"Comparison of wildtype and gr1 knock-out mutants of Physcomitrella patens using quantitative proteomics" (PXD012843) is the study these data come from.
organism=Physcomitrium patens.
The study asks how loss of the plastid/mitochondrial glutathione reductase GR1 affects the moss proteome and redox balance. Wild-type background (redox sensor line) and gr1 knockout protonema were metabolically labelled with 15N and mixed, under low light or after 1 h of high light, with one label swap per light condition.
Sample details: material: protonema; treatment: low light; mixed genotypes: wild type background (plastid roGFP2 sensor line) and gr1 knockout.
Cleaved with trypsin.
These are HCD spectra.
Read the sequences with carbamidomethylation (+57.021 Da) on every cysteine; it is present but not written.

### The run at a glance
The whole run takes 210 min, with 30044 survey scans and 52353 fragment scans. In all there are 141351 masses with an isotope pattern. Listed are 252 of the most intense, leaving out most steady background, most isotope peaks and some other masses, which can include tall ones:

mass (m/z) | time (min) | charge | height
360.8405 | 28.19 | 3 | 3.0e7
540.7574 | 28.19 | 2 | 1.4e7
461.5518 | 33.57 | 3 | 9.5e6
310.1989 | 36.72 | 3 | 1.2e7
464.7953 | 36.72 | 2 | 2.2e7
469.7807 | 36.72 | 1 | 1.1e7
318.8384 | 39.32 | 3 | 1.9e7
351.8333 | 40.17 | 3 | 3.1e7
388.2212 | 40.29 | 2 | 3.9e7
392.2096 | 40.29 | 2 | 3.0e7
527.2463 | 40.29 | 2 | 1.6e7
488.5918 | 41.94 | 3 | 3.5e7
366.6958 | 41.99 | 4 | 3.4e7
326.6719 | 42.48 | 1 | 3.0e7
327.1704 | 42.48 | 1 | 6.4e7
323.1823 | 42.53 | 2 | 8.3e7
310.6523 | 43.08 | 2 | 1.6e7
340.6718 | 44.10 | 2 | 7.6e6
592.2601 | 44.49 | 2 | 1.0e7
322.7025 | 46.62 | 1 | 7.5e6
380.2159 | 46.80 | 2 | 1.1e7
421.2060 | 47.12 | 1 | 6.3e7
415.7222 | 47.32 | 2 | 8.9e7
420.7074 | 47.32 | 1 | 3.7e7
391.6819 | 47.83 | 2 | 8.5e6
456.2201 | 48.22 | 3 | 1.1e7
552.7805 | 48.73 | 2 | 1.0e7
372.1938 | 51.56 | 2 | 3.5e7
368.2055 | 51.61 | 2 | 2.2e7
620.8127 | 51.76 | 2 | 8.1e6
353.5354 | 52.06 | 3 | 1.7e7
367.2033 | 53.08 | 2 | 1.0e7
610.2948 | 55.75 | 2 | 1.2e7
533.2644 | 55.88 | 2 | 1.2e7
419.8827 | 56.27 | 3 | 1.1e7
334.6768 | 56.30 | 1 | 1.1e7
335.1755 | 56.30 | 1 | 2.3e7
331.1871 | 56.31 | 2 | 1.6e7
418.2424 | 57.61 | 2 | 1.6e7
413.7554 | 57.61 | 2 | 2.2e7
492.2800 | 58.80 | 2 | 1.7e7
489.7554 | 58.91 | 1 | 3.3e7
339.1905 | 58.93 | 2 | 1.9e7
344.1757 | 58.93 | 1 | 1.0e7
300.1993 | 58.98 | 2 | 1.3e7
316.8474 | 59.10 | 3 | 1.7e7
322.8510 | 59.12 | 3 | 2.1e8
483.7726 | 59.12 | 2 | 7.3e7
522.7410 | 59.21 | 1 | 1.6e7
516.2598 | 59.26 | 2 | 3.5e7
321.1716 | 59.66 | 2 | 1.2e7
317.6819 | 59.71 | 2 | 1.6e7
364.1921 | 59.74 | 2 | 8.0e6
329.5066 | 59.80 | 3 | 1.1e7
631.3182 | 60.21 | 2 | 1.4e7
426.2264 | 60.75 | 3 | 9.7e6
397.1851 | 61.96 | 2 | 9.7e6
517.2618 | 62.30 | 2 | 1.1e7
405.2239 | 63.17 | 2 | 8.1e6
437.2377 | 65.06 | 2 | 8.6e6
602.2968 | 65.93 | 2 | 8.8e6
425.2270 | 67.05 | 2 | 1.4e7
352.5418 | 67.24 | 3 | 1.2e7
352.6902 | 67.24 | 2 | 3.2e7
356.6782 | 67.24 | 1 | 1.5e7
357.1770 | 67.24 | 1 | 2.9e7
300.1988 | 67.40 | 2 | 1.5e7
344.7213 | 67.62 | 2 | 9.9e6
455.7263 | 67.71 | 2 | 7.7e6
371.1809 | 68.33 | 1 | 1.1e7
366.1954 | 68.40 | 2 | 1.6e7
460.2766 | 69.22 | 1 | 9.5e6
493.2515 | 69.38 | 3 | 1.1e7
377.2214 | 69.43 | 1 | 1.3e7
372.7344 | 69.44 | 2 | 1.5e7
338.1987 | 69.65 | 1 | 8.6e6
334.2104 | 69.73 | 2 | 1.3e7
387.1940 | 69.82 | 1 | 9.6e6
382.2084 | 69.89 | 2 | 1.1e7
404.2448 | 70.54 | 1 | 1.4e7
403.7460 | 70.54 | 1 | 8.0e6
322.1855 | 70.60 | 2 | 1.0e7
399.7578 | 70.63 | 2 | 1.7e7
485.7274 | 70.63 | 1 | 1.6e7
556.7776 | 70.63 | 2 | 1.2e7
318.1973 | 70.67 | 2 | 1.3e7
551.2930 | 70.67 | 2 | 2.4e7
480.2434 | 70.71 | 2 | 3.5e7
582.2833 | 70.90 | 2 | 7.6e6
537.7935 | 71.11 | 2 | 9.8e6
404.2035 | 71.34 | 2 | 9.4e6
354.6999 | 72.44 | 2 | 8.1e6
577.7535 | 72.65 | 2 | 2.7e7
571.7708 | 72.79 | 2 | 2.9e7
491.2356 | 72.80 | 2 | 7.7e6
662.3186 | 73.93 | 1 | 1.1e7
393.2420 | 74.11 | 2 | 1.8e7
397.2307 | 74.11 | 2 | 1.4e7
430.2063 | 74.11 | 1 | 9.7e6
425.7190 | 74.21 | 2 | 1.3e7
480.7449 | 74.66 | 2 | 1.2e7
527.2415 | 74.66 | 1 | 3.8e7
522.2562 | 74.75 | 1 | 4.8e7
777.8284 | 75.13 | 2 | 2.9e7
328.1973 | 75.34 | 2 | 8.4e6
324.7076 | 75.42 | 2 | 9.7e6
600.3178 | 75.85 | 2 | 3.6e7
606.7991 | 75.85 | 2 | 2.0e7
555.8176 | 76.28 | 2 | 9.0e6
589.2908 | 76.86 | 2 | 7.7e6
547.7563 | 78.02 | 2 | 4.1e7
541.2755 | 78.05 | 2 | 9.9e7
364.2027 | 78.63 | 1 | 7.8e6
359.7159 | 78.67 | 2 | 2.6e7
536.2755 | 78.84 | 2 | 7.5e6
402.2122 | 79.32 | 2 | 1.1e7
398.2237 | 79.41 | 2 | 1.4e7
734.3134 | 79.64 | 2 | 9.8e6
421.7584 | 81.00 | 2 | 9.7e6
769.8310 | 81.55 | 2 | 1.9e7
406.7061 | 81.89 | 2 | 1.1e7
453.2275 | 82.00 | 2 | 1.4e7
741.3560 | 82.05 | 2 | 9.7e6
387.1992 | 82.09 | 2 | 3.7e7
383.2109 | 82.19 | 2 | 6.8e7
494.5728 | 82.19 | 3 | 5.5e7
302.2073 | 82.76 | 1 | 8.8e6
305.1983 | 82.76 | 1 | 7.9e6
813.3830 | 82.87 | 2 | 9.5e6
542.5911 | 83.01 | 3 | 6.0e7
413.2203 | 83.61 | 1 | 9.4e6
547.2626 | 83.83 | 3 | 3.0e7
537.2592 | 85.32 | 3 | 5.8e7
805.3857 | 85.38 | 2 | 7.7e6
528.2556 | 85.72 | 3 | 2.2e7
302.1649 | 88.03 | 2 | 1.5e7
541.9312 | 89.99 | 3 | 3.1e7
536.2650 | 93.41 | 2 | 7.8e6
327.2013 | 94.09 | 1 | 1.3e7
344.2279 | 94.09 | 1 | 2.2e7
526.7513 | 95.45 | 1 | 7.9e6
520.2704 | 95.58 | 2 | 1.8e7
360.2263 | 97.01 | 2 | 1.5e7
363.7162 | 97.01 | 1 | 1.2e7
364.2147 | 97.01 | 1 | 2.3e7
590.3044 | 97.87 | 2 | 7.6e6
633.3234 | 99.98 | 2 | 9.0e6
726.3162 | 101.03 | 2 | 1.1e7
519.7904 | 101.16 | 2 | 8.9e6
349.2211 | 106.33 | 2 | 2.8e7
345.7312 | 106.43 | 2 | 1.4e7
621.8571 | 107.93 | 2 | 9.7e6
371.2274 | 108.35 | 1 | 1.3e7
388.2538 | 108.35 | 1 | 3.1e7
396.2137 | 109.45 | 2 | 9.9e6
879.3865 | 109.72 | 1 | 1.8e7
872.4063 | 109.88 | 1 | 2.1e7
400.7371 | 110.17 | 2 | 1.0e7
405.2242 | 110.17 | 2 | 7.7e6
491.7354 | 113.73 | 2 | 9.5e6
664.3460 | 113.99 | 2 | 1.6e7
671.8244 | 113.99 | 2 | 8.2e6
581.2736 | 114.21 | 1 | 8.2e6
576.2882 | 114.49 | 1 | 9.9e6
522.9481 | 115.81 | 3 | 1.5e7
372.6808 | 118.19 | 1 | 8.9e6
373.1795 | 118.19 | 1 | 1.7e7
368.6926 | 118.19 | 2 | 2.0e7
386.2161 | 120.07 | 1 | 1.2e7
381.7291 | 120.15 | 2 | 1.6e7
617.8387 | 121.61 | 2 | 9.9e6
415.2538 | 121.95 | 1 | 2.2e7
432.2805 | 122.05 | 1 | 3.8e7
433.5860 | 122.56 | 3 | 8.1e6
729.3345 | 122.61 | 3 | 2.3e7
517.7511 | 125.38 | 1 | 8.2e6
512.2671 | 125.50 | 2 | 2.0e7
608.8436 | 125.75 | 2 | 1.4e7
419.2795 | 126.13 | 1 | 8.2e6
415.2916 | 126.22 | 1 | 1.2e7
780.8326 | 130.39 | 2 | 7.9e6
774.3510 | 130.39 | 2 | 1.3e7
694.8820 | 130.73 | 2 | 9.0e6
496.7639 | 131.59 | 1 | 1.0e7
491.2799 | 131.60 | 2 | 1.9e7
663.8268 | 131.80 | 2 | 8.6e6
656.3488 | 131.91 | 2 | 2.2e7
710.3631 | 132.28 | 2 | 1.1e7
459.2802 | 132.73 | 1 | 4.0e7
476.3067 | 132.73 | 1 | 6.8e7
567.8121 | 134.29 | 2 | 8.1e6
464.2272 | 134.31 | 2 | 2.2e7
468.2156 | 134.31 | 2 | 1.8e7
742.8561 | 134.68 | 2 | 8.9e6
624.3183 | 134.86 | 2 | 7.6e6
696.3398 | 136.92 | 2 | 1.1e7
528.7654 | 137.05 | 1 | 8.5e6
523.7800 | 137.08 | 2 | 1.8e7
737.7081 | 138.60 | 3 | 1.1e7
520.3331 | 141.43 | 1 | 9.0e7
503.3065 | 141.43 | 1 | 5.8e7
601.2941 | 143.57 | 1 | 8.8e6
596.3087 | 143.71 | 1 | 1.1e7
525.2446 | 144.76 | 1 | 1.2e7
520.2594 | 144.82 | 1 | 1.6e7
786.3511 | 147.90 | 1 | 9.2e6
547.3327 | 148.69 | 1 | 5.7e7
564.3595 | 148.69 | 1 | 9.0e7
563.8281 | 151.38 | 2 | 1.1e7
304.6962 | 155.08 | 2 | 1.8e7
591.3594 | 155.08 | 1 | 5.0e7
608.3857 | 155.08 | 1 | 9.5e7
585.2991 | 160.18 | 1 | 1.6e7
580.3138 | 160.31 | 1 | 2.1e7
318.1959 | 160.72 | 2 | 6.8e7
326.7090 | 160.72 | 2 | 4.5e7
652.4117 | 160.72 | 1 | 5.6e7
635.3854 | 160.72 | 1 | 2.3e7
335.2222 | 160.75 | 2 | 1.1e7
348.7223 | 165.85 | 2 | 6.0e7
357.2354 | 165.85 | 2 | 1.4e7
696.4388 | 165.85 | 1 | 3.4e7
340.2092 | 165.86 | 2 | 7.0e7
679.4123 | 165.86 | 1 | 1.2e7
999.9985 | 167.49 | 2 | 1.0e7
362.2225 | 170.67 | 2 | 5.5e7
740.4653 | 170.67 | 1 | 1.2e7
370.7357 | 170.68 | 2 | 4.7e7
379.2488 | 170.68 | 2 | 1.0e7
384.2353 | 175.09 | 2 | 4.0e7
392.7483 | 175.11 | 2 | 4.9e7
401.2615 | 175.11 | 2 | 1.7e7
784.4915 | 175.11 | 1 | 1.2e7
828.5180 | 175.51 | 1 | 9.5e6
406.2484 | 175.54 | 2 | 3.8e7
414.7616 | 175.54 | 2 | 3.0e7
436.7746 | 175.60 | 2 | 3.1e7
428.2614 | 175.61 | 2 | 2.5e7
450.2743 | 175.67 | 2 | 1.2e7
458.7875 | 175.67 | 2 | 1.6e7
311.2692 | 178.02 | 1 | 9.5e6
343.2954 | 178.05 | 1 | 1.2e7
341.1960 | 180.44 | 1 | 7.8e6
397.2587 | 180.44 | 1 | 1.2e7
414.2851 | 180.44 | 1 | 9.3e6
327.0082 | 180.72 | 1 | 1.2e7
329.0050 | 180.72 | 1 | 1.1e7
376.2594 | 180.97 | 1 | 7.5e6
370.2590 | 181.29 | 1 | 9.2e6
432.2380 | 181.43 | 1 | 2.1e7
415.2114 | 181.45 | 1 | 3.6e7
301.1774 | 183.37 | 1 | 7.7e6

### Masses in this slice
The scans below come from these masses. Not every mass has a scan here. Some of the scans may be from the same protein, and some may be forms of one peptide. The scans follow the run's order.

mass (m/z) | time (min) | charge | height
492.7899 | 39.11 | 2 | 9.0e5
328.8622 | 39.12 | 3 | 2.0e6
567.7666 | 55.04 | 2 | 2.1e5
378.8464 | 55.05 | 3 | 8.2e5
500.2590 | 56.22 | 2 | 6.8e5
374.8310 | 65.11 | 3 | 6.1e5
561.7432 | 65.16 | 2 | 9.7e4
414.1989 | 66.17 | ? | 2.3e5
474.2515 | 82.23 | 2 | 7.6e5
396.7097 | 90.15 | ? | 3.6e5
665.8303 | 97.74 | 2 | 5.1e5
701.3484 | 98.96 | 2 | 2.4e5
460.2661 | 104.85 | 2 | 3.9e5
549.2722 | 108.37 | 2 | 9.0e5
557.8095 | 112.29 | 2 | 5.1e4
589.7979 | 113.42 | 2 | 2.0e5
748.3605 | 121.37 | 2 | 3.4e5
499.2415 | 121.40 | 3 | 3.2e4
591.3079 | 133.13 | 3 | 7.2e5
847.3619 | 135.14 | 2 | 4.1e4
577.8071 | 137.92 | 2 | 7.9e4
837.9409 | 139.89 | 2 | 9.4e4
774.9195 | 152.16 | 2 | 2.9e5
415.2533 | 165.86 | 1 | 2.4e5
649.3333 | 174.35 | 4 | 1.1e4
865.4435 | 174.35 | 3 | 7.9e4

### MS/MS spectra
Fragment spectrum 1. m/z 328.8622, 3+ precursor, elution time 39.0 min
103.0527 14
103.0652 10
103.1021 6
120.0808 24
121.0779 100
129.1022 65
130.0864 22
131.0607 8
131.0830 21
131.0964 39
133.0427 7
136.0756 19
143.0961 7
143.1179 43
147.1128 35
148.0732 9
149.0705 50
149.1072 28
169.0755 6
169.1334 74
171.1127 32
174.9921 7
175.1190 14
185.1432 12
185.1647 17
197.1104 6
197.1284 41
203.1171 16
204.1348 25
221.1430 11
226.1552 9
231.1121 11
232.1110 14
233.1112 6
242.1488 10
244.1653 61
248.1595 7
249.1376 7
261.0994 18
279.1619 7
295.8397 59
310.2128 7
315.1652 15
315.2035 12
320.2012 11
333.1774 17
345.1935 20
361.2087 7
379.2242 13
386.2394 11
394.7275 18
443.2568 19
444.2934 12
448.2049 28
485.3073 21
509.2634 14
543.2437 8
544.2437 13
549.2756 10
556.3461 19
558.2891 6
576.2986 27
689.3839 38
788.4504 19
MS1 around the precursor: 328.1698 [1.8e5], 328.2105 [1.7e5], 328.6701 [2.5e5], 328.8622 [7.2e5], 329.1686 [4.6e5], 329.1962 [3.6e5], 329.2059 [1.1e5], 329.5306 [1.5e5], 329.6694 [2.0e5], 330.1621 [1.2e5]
Sequence: VPVIKDEGK
Confidence: 99%
Lower-ranked matches: none
Protein: DHAR class glutathione S-transferase (DHAR1, K9Y386)
Explained peaks: {"147.1128": "y1", "204.1348": "y2", "333.1774": "y3", "448.2049": "y4", "576.2986": "y5", "689.3839": "y6", "345.1935": "y6²⁺", "788.4504": "y7", "394.7275": "y7²⁺", "443.2568": "y8²⁺", "295.8397": "y8³⁺", "197.1284": "b2", "129.1022": "y1-H2O", "130.0864": "y1-NH3", "315.1652": "y3-H2O", "558.2891": "y5-H2O", "169.1334": "a2", "310.2128": "internal PVI"}

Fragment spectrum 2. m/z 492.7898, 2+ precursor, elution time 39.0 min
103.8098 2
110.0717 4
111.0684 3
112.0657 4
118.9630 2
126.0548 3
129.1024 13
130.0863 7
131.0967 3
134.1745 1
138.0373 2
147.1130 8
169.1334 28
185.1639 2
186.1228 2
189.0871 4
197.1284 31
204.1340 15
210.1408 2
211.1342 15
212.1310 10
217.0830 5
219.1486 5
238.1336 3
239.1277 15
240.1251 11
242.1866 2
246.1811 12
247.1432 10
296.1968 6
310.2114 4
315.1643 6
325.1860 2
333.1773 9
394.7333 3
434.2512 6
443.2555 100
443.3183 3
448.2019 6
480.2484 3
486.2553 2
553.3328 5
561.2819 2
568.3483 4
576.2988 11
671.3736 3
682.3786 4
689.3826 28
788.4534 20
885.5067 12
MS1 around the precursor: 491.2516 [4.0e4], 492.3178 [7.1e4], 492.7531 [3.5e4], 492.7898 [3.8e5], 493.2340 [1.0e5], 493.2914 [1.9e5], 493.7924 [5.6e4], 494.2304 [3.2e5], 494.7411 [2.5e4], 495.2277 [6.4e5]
The same neutral mass as scan 1, in a different charge state and at about the same time. The peaks in common include that scan's y2, y3, y4, y5, y6, y7, y7²⁺ and y8²⁺.
Sequence: VPVIKDEGK
Confidence: 99%
Lower-ranked matches: none
Protein: DHAR class glutathione S-transferase (DHAR1, K9Y386)
Explained peaks: {"147.1130": "y1", "204.1340": "y2", "333.1773": "y3", "448.2019": "y4", "576.2988": "y5", "689.3826": "y6", "788.4534": "y7", "394.7333": "y7²⁺", "885.5067": "y8", "443.2555": "y8²⁺", "197.1284": "b2", "296.1968": "b3", "129.1024": "y1-H2O", "130.0863": "y1-NH3", "186.1228": "y2-H2O", "315.1643": "y3-H2O", "671.3736": "y6-H2O", "434.2512": "y8-H2O²⁺", "169.1334": "a2", "242.1866": "internal IK", "310.2114": "internal PVI", "486.2553": "internal IKDE", "553.3328": "internal PVIKD", "682.3786": "internal PVIKDE"}

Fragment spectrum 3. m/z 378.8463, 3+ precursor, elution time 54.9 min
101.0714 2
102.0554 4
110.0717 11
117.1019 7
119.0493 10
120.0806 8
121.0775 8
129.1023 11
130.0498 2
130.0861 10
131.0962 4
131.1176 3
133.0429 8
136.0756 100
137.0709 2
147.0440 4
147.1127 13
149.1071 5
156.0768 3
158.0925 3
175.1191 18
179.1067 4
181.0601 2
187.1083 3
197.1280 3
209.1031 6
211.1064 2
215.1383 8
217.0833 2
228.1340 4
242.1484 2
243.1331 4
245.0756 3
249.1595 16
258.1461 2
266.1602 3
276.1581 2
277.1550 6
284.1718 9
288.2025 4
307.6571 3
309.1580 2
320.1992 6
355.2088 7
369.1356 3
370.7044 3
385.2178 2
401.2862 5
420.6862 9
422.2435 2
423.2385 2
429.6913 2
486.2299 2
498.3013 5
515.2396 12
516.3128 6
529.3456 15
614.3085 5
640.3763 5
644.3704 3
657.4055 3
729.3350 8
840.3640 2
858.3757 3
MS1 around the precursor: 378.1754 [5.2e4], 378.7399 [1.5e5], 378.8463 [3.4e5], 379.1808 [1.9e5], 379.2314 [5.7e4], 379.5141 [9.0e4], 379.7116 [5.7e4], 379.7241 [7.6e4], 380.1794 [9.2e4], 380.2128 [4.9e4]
Sequence: YLEDVCAHK
Confidence: 99%
Lower-ranked matches: none
Protein: Uncharacterized protein (PHYPA_014647, A0A2K1JTM7)
Explained peaks: {"147.1127": "y1", "284.1718": "y2", "355.2088": "y3", "515.2396": "y4", "614.3085": "y5", "307.6571": "y5²⁺", "729.3350": "y6", "858.3757": "y7", "429.6913": "y7²⁺", "486.2299": "y8²⁺", "277.1550": "b2", "129.1023": "y1-H2O", "130.0861": "y1-NH3", "266.1602": "y2-H2O", "840.3640": "y7-H2O", "420.6862": "y7-H2O²⁺", "249.1595": "a2", "209.1031": "internal AH", "215.1383": "internal LE-CO", "217.0833": "internal ED-CO", "243.1331": "internal LE", "245.0756": "internal ED", "369.1356": "internal CAH", "102.0554": "E immonium", "110.0717": "H immonium", "133.0429": "C(cam) immonium", "136.0756": "Y immonium"}

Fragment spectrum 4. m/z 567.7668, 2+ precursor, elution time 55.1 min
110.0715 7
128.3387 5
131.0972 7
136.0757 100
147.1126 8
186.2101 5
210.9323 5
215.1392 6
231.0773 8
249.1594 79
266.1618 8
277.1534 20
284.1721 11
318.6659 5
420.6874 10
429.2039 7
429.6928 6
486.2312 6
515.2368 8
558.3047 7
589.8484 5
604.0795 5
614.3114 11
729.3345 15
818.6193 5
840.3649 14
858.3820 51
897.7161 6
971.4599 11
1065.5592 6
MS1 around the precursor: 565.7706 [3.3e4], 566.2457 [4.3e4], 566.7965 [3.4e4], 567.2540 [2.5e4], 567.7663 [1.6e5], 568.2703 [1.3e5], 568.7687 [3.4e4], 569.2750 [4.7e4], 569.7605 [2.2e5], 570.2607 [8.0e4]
Same neutral mass as scan 3, at another charge and at about the same time. Shared peaks include that scan's y1, y2, y4, y5, y6, y7, y7²⁺ and y8²⁺.
Sequence: YLEDVCAHK
Confidence: 99%
Lower-ranked matches: none
Protein: Uncharacterized protein (PHYPA_014647, A0A2K1JTM7)
Explained peaks: {"147.1126": "y1", "284.1721": "y2", "515.2368": "y4", "614.3114": "y5", "729.3345": "y6", "858.3820": "y7", "429.6928": "y7²⁺", "971.4599": "y8", "486.2312": "y8²⁺", "277.1534": "b2", "266.1618": "y2-H2O", "840.3649": "y7-H2O", "420.6874": "y7-H2O²⁺", "249.1594": "a2", "110.0715": "H immonium", "136.0757": "Y immonium"}

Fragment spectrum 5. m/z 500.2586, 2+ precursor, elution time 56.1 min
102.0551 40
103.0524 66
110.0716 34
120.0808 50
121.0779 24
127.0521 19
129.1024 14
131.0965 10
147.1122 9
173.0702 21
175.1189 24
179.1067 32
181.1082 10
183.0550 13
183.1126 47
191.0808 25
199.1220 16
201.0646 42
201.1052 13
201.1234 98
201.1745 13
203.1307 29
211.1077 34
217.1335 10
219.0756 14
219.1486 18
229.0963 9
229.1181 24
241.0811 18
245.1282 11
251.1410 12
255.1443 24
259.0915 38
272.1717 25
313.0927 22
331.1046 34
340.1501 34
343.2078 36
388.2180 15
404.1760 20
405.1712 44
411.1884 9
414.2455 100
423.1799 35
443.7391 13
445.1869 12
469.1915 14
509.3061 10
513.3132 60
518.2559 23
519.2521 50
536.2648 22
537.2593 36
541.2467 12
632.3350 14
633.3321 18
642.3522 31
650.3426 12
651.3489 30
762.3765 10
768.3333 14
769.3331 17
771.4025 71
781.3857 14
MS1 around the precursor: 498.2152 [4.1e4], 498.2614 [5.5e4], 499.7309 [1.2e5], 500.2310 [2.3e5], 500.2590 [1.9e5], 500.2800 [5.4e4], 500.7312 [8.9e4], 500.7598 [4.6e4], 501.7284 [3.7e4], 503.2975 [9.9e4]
Sequence: EVEEVAAPR
Confidence: 99%
Lower-ranked matches: none
Protein: Uncharacterized protein (PHYPA_014647, A0A2K1JTM7)
Explained peaks: {"175.1189": "y1", "272.1717": "y2", "343.2078": "y3", "414.2455": "y4", "513.3132": "y5", "642.3522": "y6", "771.4025": "y7", "229.1181": "b2", "255.1443": "y2-NH3", "211.1077": "b2-H2O", "340.1501": "b3-H2O", "469.1915": "b4-H2O", "102.0551": "a1", "201.1234": "a2"}

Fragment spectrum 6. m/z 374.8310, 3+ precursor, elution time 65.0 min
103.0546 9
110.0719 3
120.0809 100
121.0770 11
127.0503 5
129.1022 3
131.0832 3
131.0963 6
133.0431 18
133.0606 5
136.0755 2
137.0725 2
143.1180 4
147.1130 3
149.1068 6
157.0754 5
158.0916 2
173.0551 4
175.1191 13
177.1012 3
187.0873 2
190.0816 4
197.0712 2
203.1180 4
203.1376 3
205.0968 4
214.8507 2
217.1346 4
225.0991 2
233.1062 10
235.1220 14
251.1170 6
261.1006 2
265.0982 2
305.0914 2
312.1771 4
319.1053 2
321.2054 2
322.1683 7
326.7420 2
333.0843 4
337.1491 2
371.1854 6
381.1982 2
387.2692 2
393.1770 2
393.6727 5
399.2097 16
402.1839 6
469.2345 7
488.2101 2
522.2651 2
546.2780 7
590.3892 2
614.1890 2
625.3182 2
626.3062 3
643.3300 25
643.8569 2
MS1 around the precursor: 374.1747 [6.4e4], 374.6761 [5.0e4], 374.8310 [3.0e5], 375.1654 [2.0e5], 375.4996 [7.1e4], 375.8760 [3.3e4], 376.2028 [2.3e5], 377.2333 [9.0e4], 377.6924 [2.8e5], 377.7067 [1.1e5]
Sequence: FGDCPFSHR
Confidence: 99%
Lower-ranked matches: none
Protein: DHAR class glutathione S-transferase (DHAR1, K9Y386)
Explained peaks: {"175.1191": "y1", "312.1771": "y2", "399.2097": "y3", "546.2780": "y4", "643.3300": "y5", "322.1683": "y5²⁺", "402.1839": "y6²⁺", "488.2101": "y8²⁺", "205.0968": "b2", "158.0916": "y1-NH3", "381.1982": "y3-H2O", "625.3182": "y5-H2O", "626.3062": "y5-NH3", "393.1770": "y6-H2O²⁺", "393.6727": "y6-NH3²⁺", "187.0873": "b2-H2O", "177.1012": "a2", "173.0551": "internal GD", "225.0991": "internal SH", "333.0843": "internal GDC", "110.0719": "H immonium", "120.0809": "F immonium", "133.0431": "C(cam) immonium"}

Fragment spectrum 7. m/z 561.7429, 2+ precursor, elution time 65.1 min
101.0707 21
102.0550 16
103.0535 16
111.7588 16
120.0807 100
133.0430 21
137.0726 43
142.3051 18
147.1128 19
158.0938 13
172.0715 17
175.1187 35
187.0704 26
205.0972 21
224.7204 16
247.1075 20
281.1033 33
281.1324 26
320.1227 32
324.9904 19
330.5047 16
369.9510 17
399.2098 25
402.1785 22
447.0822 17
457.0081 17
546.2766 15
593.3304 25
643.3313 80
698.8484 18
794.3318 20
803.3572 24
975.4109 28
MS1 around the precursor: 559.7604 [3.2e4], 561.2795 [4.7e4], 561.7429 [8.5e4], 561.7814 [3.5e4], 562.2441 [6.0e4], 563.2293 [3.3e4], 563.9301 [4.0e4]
Same neutral mass as scan 6, in a different charge state and at about the same time. Shared peaks include scan 6's b2, y1, y3, y4, y5 and y6²⁺.
Sequence: FGDCPFSHR
Confidence: 99%
Lower-ranked matches: none
Protein: DHAR class glutathione S-transferase (DHAR1, K9Y386)
Explained peaks: {"175.1187": "y1", "399.2098": "y3", "546.2766": "y4", "643.3313": "y5", "803.3572": "y6", "402.1785": "y6²⁺", "975.4109": "y8", "205.0972": "b2", "320.1227": "b3", "158.0938": "y1-NH3", "120.0807": "F immonium", "133.0430": "C(cam) immonium"}

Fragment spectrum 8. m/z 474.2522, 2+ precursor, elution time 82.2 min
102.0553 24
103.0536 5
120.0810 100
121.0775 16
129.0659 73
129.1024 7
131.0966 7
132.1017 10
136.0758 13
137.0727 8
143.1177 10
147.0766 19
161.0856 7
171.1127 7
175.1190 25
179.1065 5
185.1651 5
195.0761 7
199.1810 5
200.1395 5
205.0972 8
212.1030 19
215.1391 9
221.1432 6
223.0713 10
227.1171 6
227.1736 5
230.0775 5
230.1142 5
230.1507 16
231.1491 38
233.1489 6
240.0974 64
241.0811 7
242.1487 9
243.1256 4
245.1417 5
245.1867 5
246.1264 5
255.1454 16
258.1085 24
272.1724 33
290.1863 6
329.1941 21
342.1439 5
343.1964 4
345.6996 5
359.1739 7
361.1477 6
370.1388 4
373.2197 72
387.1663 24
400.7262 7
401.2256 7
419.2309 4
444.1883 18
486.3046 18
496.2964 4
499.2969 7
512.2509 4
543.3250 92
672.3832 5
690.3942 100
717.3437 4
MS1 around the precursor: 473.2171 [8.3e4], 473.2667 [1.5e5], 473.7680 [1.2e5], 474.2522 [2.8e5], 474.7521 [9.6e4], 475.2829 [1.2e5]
Sequence: EQFGITPR
Confidence: 99%
Lower-ranked matches: none
Protein: Alpha-mannosidase (LOC112277393, A0A2K1IEX5)
Explained peaks: {"175.1190": "y1", "272.1724": "y2", "373.2197": "y3", "486.3046": "y4", "543.3250": "y5", "690.3942": "y6", "345.6996": "y6²⁺", "258.1085": "b2", "255.1454": "y2-NH3", "672.3832": "y6-H2O", "400.7262": "y7-H2O²⁺", "240.0974": "b2-H2O", "241.0811": "b2-NH3", "387.1663": "b3-H2O", "444.1883": "b4-H2O", "102.0553": "a1", "230.1142": "a2", "143.1177": "internal GI-CO", "171.1127": "internal GI", "205.0972": "internal FG", "215.1391": "internal IT", "419.2309": "internal FGIT", "120.0810": "F immonium"}

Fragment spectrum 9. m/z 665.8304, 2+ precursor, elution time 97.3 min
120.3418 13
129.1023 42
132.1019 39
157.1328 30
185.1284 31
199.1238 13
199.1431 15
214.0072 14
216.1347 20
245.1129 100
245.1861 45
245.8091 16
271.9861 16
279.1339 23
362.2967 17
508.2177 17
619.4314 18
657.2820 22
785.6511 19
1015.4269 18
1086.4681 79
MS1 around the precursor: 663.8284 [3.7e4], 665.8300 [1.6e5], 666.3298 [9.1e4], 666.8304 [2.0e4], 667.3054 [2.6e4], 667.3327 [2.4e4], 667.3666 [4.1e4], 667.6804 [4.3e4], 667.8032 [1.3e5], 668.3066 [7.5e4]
Sequence: SKDPNDGTEAALL
Confidence: 90%
Lower-ranked matches: none
Protein: DHAR class glutathione S-transferase (DHAR1, K9Y386)
Explained peaks: {"132.1019": "y1", "245.1861": "y2", "216.1347": "b2", "657.2820": "b6", "1015.4269": "b10", "508.2177": "b10²⁺", "1086.4681": "b11"}

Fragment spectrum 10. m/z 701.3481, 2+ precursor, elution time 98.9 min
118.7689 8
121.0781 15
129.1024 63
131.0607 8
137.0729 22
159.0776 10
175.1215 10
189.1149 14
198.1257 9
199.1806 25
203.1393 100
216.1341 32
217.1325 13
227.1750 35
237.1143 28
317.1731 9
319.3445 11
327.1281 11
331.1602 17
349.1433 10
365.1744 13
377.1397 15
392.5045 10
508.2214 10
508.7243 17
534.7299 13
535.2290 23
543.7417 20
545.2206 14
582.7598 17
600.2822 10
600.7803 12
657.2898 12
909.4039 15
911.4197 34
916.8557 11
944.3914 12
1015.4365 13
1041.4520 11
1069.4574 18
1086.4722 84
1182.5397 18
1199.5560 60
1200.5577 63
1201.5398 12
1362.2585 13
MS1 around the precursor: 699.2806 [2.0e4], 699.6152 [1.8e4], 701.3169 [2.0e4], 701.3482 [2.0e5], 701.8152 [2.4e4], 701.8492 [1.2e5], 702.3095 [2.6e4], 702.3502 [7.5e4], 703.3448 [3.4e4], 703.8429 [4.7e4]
Relative to scan 9, this peptide measures about 71.04 Da heavier. Recurring here: that scan's b2, b6, b10, b10²⁺ and b11. Moved by the same mass: that scan's y1 to 203.1393 (y2 here).
Sequence: SKDPNDGTEAALLA
Confidence: 99%
Lower-ranked matches: none
Protein: DHAR class glutathione S-transferase (DHAR1, K9Y386)
Explained peaks: {"203.1393": "y2", "216.1341": "b2", "331.1602": "b3", "657.2898": "b6", "944.3914": "b9", "1015.4365": "b10", "508.2214": "b10²⁺", "1086.4722": "b11", "543.7417": "b11²⁺", "1199.5560": "b12", "600.2822": "b12²⁺", "198.1257": "b2-H2O", "349.1433": "b7-NH3²⁺", "534.7299": "b11-H2O²⁺", "535.2290": "b11-NH3²⁺", "1182.5397": "b12-NH3", "159.0776": "internal GT", "199.1806": "internal LL-CO", "227.1750": "internal LL", "327.1281": "internal DPN", "600.7803": "b12²⁺ iso1", "1200.5577": "b12 iso1"}

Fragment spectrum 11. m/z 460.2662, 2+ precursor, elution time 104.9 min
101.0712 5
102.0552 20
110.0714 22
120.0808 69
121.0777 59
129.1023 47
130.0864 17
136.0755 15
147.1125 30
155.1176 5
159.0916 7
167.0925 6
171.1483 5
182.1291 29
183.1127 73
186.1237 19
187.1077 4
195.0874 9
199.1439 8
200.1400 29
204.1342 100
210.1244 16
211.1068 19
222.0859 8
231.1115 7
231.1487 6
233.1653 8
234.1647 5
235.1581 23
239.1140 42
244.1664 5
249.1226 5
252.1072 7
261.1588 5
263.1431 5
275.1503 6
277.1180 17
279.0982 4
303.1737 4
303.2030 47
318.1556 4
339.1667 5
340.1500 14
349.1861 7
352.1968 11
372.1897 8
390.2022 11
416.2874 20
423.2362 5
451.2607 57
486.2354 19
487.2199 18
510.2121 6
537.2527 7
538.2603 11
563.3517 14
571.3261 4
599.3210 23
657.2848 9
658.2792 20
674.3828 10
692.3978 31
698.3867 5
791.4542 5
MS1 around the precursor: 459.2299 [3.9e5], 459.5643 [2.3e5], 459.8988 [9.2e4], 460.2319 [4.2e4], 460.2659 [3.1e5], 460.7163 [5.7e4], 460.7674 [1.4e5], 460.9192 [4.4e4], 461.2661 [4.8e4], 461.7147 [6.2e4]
Sequence: QVEFLVGK
Confidence: 99%
Lower-ranked matches: none
Protein: Alpha-mannosidase (LOC112277393, A0A2K1IEX5)
Explained peaks: {"147.1125": "y1", "204.1342": "y2", "303.2030": "y3", "416.2874": "y4", "563.3517": "y5", "692.3978": "y6", "129.1023": "y1-H2O", "130.0864": "y1-NH3", "186.1237": "y2-H2O", "187.1077": "y2-NH3", "674.3828": "y6-H2O", "210.1244": "b2-H2O", "211.1068": "b2-NH3", "339.1667": "b3-H2O", "340.1500": "b3-NH3", "486.2354": "b4-H2O", "487.2199": "b4-NH3", "599.3210": "b5-H2O", "698.3867": "b6-H2O", "101.0712": "a1", "200.1400": "a2", "451.2607": "prec-H2O²⁺", "233.1653": "internal FL-CO", "249.1226": "internal EF-CO", "261.1588": "internal FL", "277.1180": "internal EF", "372.1897": "internal EFL-H2O", "390.2022": "internal EFL", "102.0552": "E immonium", "120.0808": "F immonium"}

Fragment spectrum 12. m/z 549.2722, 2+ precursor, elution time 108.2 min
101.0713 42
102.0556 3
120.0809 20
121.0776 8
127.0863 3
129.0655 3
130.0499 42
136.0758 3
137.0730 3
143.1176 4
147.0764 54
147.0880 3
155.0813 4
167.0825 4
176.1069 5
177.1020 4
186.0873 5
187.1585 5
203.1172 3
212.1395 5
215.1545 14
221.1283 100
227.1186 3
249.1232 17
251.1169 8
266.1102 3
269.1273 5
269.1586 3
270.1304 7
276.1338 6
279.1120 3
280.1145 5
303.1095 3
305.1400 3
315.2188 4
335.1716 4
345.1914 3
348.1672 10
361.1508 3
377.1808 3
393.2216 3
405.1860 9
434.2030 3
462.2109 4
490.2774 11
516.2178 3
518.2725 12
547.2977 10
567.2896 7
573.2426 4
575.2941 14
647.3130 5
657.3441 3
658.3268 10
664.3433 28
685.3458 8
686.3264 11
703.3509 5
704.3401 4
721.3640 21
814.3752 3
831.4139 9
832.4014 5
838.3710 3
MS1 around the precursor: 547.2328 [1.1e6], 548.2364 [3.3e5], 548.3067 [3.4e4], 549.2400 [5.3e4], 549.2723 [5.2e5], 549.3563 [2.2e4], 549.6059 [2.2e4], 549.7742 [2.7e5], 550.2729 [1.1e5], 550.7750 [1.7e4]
Sequence: KTM(+15.99)GLDNFR
Confidence: 75%
Lower-ranked matches: none
Protein: Uncharacterized protein (PHYPA_001516, A0A2K1LAP3), if the peptide is right
Explained peaks: {"276.1338": "y4²⁺", "664.3433": "y5", "721.3640": "y6", "377.1808": "b3", "434.2030": "b4", "547.2977": "b5", "462.2109": "b8²⁺", "647.3130": "y5-NH3", "703.3509": "y6-H2O", "704.3401": "y6-NH3", "212.1395": "b2-H2O", "120.0809": "F immonium"}

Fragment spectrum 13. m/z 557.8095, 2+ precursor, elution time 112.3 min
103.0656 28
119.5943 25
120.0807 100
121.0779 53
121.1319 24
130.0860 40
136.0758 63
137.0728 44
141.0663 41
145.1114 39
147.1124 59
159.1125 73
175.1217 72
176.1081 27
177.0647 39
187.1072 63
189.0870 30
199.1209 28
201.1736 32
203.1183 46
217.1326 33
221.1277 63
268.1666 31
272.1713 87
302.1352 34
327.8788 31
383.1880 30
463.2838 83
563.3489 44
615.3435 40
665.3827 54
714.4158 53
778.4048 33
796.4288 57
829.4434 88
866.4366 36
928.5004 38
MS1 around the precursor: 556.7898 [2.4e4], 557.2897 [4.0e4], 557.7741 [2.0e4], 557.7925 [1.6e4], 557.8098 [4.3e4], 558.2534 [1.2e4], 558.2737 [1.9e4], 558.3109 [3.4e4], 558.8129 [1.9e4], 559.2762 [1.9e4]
Sequence: VSVDVTLEPR
Confidence: 99%
Lower-ranked matches: none
Protein: PDZ domain-containing protein (LOC112281941, A0A2K1KLT7)
Explained peaks: {"175.1217": "y1", "272.1713": "y2", "615.3435": "y5", "829.4434": "y7", "928.5004": "y8", "187.1072": "b2", "714.4158": "b7", "268.1666": "b3-H2O", "383.1880": "b4-H2O", "159.1125": "a2", "302.1352": "internal SVD"}

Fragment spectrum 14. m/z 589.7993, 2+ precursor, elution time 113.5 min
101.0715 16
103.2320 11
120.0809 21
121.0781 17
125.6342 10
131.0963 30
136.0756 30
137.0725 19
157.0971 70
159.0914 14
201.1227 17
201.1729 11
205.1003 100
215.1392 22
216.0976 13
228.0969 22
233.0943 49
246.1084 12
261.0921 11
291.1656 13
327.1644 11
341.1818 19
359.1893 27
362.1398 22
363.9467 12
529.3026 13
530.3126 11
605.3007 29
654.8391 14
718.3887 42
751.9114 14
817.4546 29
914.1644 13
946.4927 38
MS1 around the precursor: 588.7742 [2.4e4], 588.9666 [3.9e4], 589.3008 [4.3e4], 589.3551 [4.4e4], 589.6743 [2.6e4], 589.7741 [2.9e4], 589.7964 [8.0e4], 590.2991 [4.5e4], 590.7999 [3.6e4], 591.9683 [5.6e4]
Sequence: TMEVIWQGSK
Confidence: 99%
Lower-ranked matches: none
Protein: Alpha-mannosidase (LOC112277393, A0A2K1IEX5)
Explained peaks: {"291.1656": "y3", "605.3007": "y5", "718.3887": "y6", "817.4546": "y7", "946.4927": "y8", "233.0943": "b2", "362.1398": "b3", "205.1003": "a2", "261.0921": "internal ME", "101.0715": "Q immonium", "159.0914": "W immonium"}

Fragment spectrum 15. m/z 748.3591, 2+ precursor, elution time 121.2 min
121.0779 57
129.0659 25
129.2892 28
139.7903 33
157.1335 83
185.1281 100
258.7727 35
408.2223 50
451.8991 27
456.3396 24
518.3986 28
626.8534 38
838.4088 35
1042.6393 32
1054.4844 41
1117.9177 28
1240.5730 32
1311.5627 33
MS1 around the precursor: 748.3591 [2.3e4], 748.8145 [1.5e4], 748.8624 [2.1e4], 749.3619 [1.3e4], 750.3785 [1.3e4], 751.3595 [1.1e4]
Sequence: LAAGESEAEMVFNK
Confidence: 90%
Lower-ranked matches: none
Protein: Alpha-mannosidase (LOC112277393, A0A2K1IEX5)
Explained peaks: {"408.2223": "y3", "838.4088": "y7", "1054.4844": "y9", "185.1281": "b2", "157.1335": "a2", "129.0659": "internal AG"}

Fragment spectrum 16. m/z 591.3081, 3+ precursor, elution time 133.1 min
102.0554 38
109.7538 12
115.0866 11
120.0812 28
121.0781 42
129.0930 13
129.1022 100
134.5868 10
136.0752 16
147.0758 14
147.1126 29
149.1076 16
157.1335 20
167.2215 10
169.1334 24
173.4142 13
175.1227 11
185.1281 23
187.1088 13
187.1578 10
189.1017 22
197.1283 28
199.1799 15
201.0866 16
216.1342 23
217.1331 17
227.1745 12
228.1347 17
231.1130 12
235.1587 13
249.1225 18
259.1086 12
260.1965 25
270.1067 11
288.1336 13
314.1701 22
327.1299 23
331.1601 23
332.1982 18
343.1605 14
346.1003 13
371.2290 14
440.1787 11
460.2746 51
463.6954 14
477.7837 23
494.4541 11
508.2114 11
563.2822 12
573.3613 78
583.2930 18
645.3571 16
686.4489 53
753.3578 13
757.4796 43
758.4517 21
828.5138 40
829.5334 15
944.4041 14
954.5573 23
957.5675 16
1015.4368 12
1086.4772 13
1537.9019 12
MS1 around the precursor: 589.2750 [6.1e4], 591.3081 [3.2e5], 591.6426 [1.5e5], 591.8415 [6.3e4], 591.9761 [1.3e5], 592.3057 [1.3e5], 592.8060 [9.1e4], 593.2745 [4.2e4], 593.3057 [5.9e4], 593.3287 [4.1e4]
Compared with scan 10, the neutral mass is about 370.22 Da heavier. Shared peaks include that scan's b2, b3, b9, b10, b10²⁺ and b11. Moved by the same mass: that scan's y2 to 573.3613 (y5 here).
Sequence: SKDPNDGTEAALLAELK
Confidence: 99%
Lower-ranked matches: none
Protein: DHAR class glutathione S-transferase (DHAR1, K9Y386)
Explained peaks: {"147.1126": "y1", "260.1965": "y2", "460.2746": "y4", "573.3613": "y5", "686.4489": "y6", "757.4796": "y7", "828.5138": "y8", "957.5675": "y9", "216.1342": "b2", "331.1601": "b3", "944.4041": "b9", "1015.4368": "b10", "508.2114": "b10²⁺", "1086.4772": "b11", "129.1022": "y1-H2O", "371.2290": "y3-H2O", "463.6954": "b9-H2O²⁺", "314.1701": "internal LAE", "327.1299": "internal DPN", "102.0554": "E immonium"}

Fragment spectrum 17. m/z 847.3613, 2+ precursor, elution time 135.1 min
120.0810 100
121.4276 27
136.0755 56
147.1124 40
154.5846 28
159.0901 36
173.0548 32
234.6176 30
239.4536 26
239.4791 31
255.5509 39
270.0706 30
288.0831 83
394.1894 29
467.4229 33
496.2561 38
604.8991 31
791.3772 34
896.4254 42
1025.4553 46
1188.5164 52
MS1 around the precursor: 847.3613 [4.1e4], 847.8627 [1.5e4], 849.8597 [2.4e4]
Sequence: GDDFAYENANTWYK
Confidence: 99%
Lower-ranked matches: none
Protein: Alpha-mannosidase (LOC112277393, A0A2K1IEX5)
Explained peaks: {"147.1124": "y1", "496.2561": "y3", "896.4254": "y7", "1025.4553": "y8", "1188.5164": "y9", "173.0548": "b2", "288.0831": "b3", "270.0706": "b3-H2O", "120.0810": "F immonium", "136.0755": "Y immonium", "159.0901": "W immonium"}

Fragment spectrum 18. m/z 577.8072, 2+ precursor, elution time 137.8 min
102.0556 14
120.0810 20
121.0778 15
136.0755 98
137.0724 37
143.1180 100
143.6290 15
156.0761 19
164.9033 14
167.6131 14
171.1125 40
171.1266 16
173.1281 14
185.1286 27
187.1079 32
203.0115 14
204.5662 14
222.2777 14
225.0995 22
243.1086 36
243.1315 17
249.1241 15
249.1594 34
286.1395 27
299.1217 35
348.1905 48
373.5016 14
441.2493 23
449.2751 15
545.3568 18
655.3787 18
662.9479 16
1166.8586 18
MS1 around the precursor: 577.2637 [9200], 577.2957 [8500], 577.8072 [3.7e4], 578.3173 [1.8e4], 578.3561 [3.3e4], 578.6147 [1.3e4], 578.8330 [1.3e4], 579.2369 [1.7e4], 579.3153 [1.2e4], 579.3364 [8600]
Sequence: GLDVDTLVVSH
Confidence: 99%
Lower-ranked matches: none
Protein: Uncharacterized protein (PHYPA_014647, A0A2K1JTM7)
Explained peaks: {"156.0761": "y1", "243.1086": "y2", "441.2493": "y4", "655.3787": "y6", "171.1125": "b2", "286.1395": "b3", "225.0995": "y2-H2O", "143.1180": "a2"}

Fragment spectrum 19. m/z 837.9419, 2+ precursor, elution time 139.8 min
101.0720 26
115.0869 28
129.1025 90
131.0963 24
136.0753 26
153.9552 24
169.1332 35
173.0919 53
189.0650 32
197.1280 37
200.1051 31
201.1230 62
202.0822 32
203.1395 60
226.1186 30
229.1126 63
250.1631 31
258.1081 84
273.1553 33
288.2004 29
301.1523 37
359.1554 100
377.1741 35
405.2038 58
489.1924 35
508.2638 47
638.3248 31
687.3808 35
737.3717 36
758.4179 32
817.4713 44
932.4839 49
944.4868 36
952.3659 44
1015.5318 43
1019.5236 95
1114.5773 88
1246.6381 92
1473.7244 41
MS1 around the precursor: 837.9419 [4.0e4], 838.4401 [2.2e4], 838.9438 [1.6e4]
Sequence: SNKPFIAGEAVTAADLA
Confidence: 90%
Lower-ranked matches: none
Protein: DHAR class glutathione S-transferase (DHAR1, K9Y386)
Explained peaks: {"203.1395": "y2", "202.0822": "b2", "687.3808": "b6", "758.4179": "b7", "944.4868": "b9", "1015.5318": "b10", "508.2638": "b10²⁺", "1114.5773": "b11", "258.1081": "internal AGE", "359.1554": "internal TAAD"}

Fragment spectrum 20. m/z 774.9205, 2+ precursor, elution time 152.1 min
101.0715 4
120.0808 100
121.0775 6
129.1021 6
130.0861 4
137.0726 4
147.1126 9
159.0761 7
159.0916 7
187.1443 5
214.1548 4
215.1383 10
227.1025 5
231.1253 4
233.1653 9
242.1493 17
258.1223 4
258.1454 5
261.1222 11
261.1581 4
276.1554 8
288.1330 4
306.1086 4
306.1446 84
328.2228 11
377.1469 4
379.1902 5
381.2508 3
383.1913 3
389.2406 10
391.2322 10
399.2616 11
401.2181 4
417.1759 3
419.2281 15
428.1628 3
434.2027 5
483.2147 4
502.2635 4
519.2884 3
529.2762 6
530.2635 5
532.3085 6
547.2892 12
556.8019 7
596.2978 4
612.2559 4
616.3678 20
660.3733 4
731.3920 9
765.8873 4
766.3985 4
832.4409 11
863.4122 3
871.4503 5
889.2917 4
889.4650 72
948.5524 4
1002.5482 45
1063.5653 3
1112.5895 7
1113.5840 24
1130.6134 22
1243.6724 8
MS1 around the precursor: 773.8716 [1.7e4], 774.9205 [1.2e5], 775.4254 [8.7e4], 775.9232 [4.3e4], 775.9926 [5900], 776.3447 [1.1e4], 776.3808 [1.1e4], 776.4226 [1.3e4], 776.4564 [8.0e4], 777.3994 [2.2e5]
Sequence: TGFIQIGTDGGLLEK
Confidence: 90%
Lower-ranked matches: none
Explained peaks: {"147.1126": "y1", "276.1554": "y2", "389.2406": "y3", "616.3678": "y6", "731.3920": "y7", "832.4409": "y8", "889.4650": "y9", "1002.5482": "y10", "1130.6134": "y11", "159.0761": "b2", "306.1446": "b3", "419.2281": "b4", "547.2892": "b5", "660.3733": "b6", "129.1021": "y1-H2O", "130.0861": "y1-NH3", "258.1454": "y2-H2O", "871.4503": "y9-H2O", "1112.5895": "y11-H2O", "1113.5840": "y11-NH3", "556.8019": "y11-H2O²⁺", "288.1330": "b3-H2O", "401.2181": "b4-H2O", "529.2762": "b5-H2O", "530.2635": "b5-NH3", "391.2322": "a4", "766.3985": "prec-NH3²⁺", "214.1548": "internal IQ-CO", "233.1653": "internal FI-CO", "242.1493": "internal IQ", "261.1581": "internal FI", "101.0715": "Q immonium", "120.0808": "F immonium"}

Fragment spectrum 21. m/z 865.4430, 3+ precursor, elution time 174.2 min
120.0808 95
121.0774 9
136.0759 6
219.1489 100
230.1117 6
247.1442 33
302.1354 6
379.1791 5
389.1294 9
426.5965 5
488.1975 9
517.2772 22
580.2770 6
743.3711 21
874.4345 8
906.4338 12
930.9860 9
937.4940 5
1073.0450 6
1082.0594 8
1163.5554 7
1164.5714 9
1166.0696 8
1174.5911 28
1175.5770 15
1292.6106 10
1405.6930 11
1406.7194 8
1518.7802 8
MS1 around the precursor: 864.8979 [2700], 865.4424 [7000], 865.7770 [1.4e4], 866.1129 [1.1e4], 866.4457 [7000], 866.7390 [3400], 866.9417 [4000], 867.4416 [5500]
Sequence: FVADSDVITQLLEEKYPEPCLK
Confidence: 90%
Lower-ranked matches: none
Protein: DHAR class glutathione S-transferase (DHAR1, K9Y386)
Explained peaks: {"517.2772": "y4", "743.3711": "y6", "906.4338": "y7", "1292.6106": "y10", "1405.6930": "y11", "1518.7802": "y12", "930.9860": "y15²⁺", "1174.5911": "y20²⁺", "247.1442": "b2", "1073.0450": "y18-NH3²⁺", "1166.0696": "y20-NH3²⁺", "219.1489": "a2", "230.1117": "internal TQ", "302.1354": "internal SDV", "389.1294": "internal ADSD", "120.0808": "F immonium", "136.0759": "Y immonium"}

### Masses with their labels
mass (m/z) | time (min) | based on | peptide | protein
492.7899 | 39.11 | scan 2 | VPVIKDEGK | DHAR1
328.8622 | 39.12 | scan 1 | VPVIKDEGK | DHAR1
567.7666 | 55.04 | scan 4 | YLEDVCAHK | Uncharacterized protein (A0A2K1JTM7)
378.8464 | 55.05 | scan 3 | YLEDVCAHK | Uncharacterized protein (A0A2K1JTM7)
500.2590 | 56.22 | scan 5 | EVEEVAAPR | Uncharacterized protein (A0A2K1JTM7)
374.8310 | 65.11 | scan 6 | FGDCPFSHR | DHAR1
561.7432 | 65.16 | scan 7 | FGDCPFSHR | DHAR1
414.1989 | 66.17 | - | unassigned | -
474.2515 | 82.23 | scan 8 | EQFGITPR | Alpha-mannosidase (A0A2K1IEX5)
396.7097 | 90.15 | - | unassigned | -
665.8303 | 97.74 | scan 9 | SKDPNDGTEAALL | DHAR1
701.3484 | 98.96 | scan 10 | SKDPNDGTEAALLA | DHAR1
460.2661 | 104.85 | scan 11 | QVEFLVGK | Alpha-mannosidase (A0A2K1IEX5)
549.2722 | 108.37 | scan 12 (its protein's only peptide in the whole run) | KTM(+15.99)GLDNFR (uncertain) | Uncharacterized protein (A0A2K1LAP3), if the peptide is right (rests on one peptide)
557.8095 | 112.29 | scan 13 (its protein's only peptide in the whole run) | VSVDVTLEPR | PDZ domain-containing protein (A0A2K1KLT7) (rests on one peptide)
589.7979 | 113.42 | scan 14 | TMEVIWQGSK | Alpha-mannosidase (A0A2K1IEX5)
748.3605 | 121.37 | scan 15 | LAAGESEAEMVFNK | Alpha-mannosidase (A0A2K1IEX5)
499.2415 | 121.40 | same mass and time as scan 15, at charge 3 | LAAGESEAEMVFNK | Alpha-mannosidase (A0A2K1IEX5)
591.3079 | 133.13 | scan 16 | SKDPNDGTEAALLAELK | DHAR1
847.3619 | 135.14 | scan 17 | GDDFAYENANTWYK | Alpha-mannosidase (A0A2K1IEX5)
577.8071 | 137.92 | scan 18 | GLDVDTLVVSH | Uncharacterized protein (A0A2K1JTM7)
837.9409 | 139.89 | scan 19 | SNKPFIAGEAVTAADLA | DHAR1
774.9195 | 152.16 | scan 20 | TGFIQIGTDGGLLEK | -
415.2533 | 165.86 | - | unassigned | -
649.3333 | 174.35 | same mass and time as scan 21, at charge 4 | FVADSDVITQLLEEKYPEPCLK | DHAR1
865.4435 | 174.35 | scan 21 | FVADSDVITQLLEEKYPEPCLK | DHAR1

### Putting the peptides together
- Scans 1, 2, 6, 7, 9, 10, 16, 19 and 21: 7 peptides of DHAR class glutathione S-transferase (DHAR1, K9Y386). These scans cover residues 86-94, 129-159, 181-197 and 205-221 of its 280 residues.
- Scans 3, 4, 5 and 18: 3 peptides of Uncharacterized protein (PHYPA_014647, A0A2K1JTM7). These scans cover residues 77-85, 137-147 and 191-199 of its 219 residues.
- Scans 8, 11, 14, 15 and 17: 5 peptides of Alpha-mannosidase (LOC112277393, A0A2K1IEX5). These scans cover residues 164-171, 216-225, 298-311, 391-398 and 437-450 of its 1047 residues.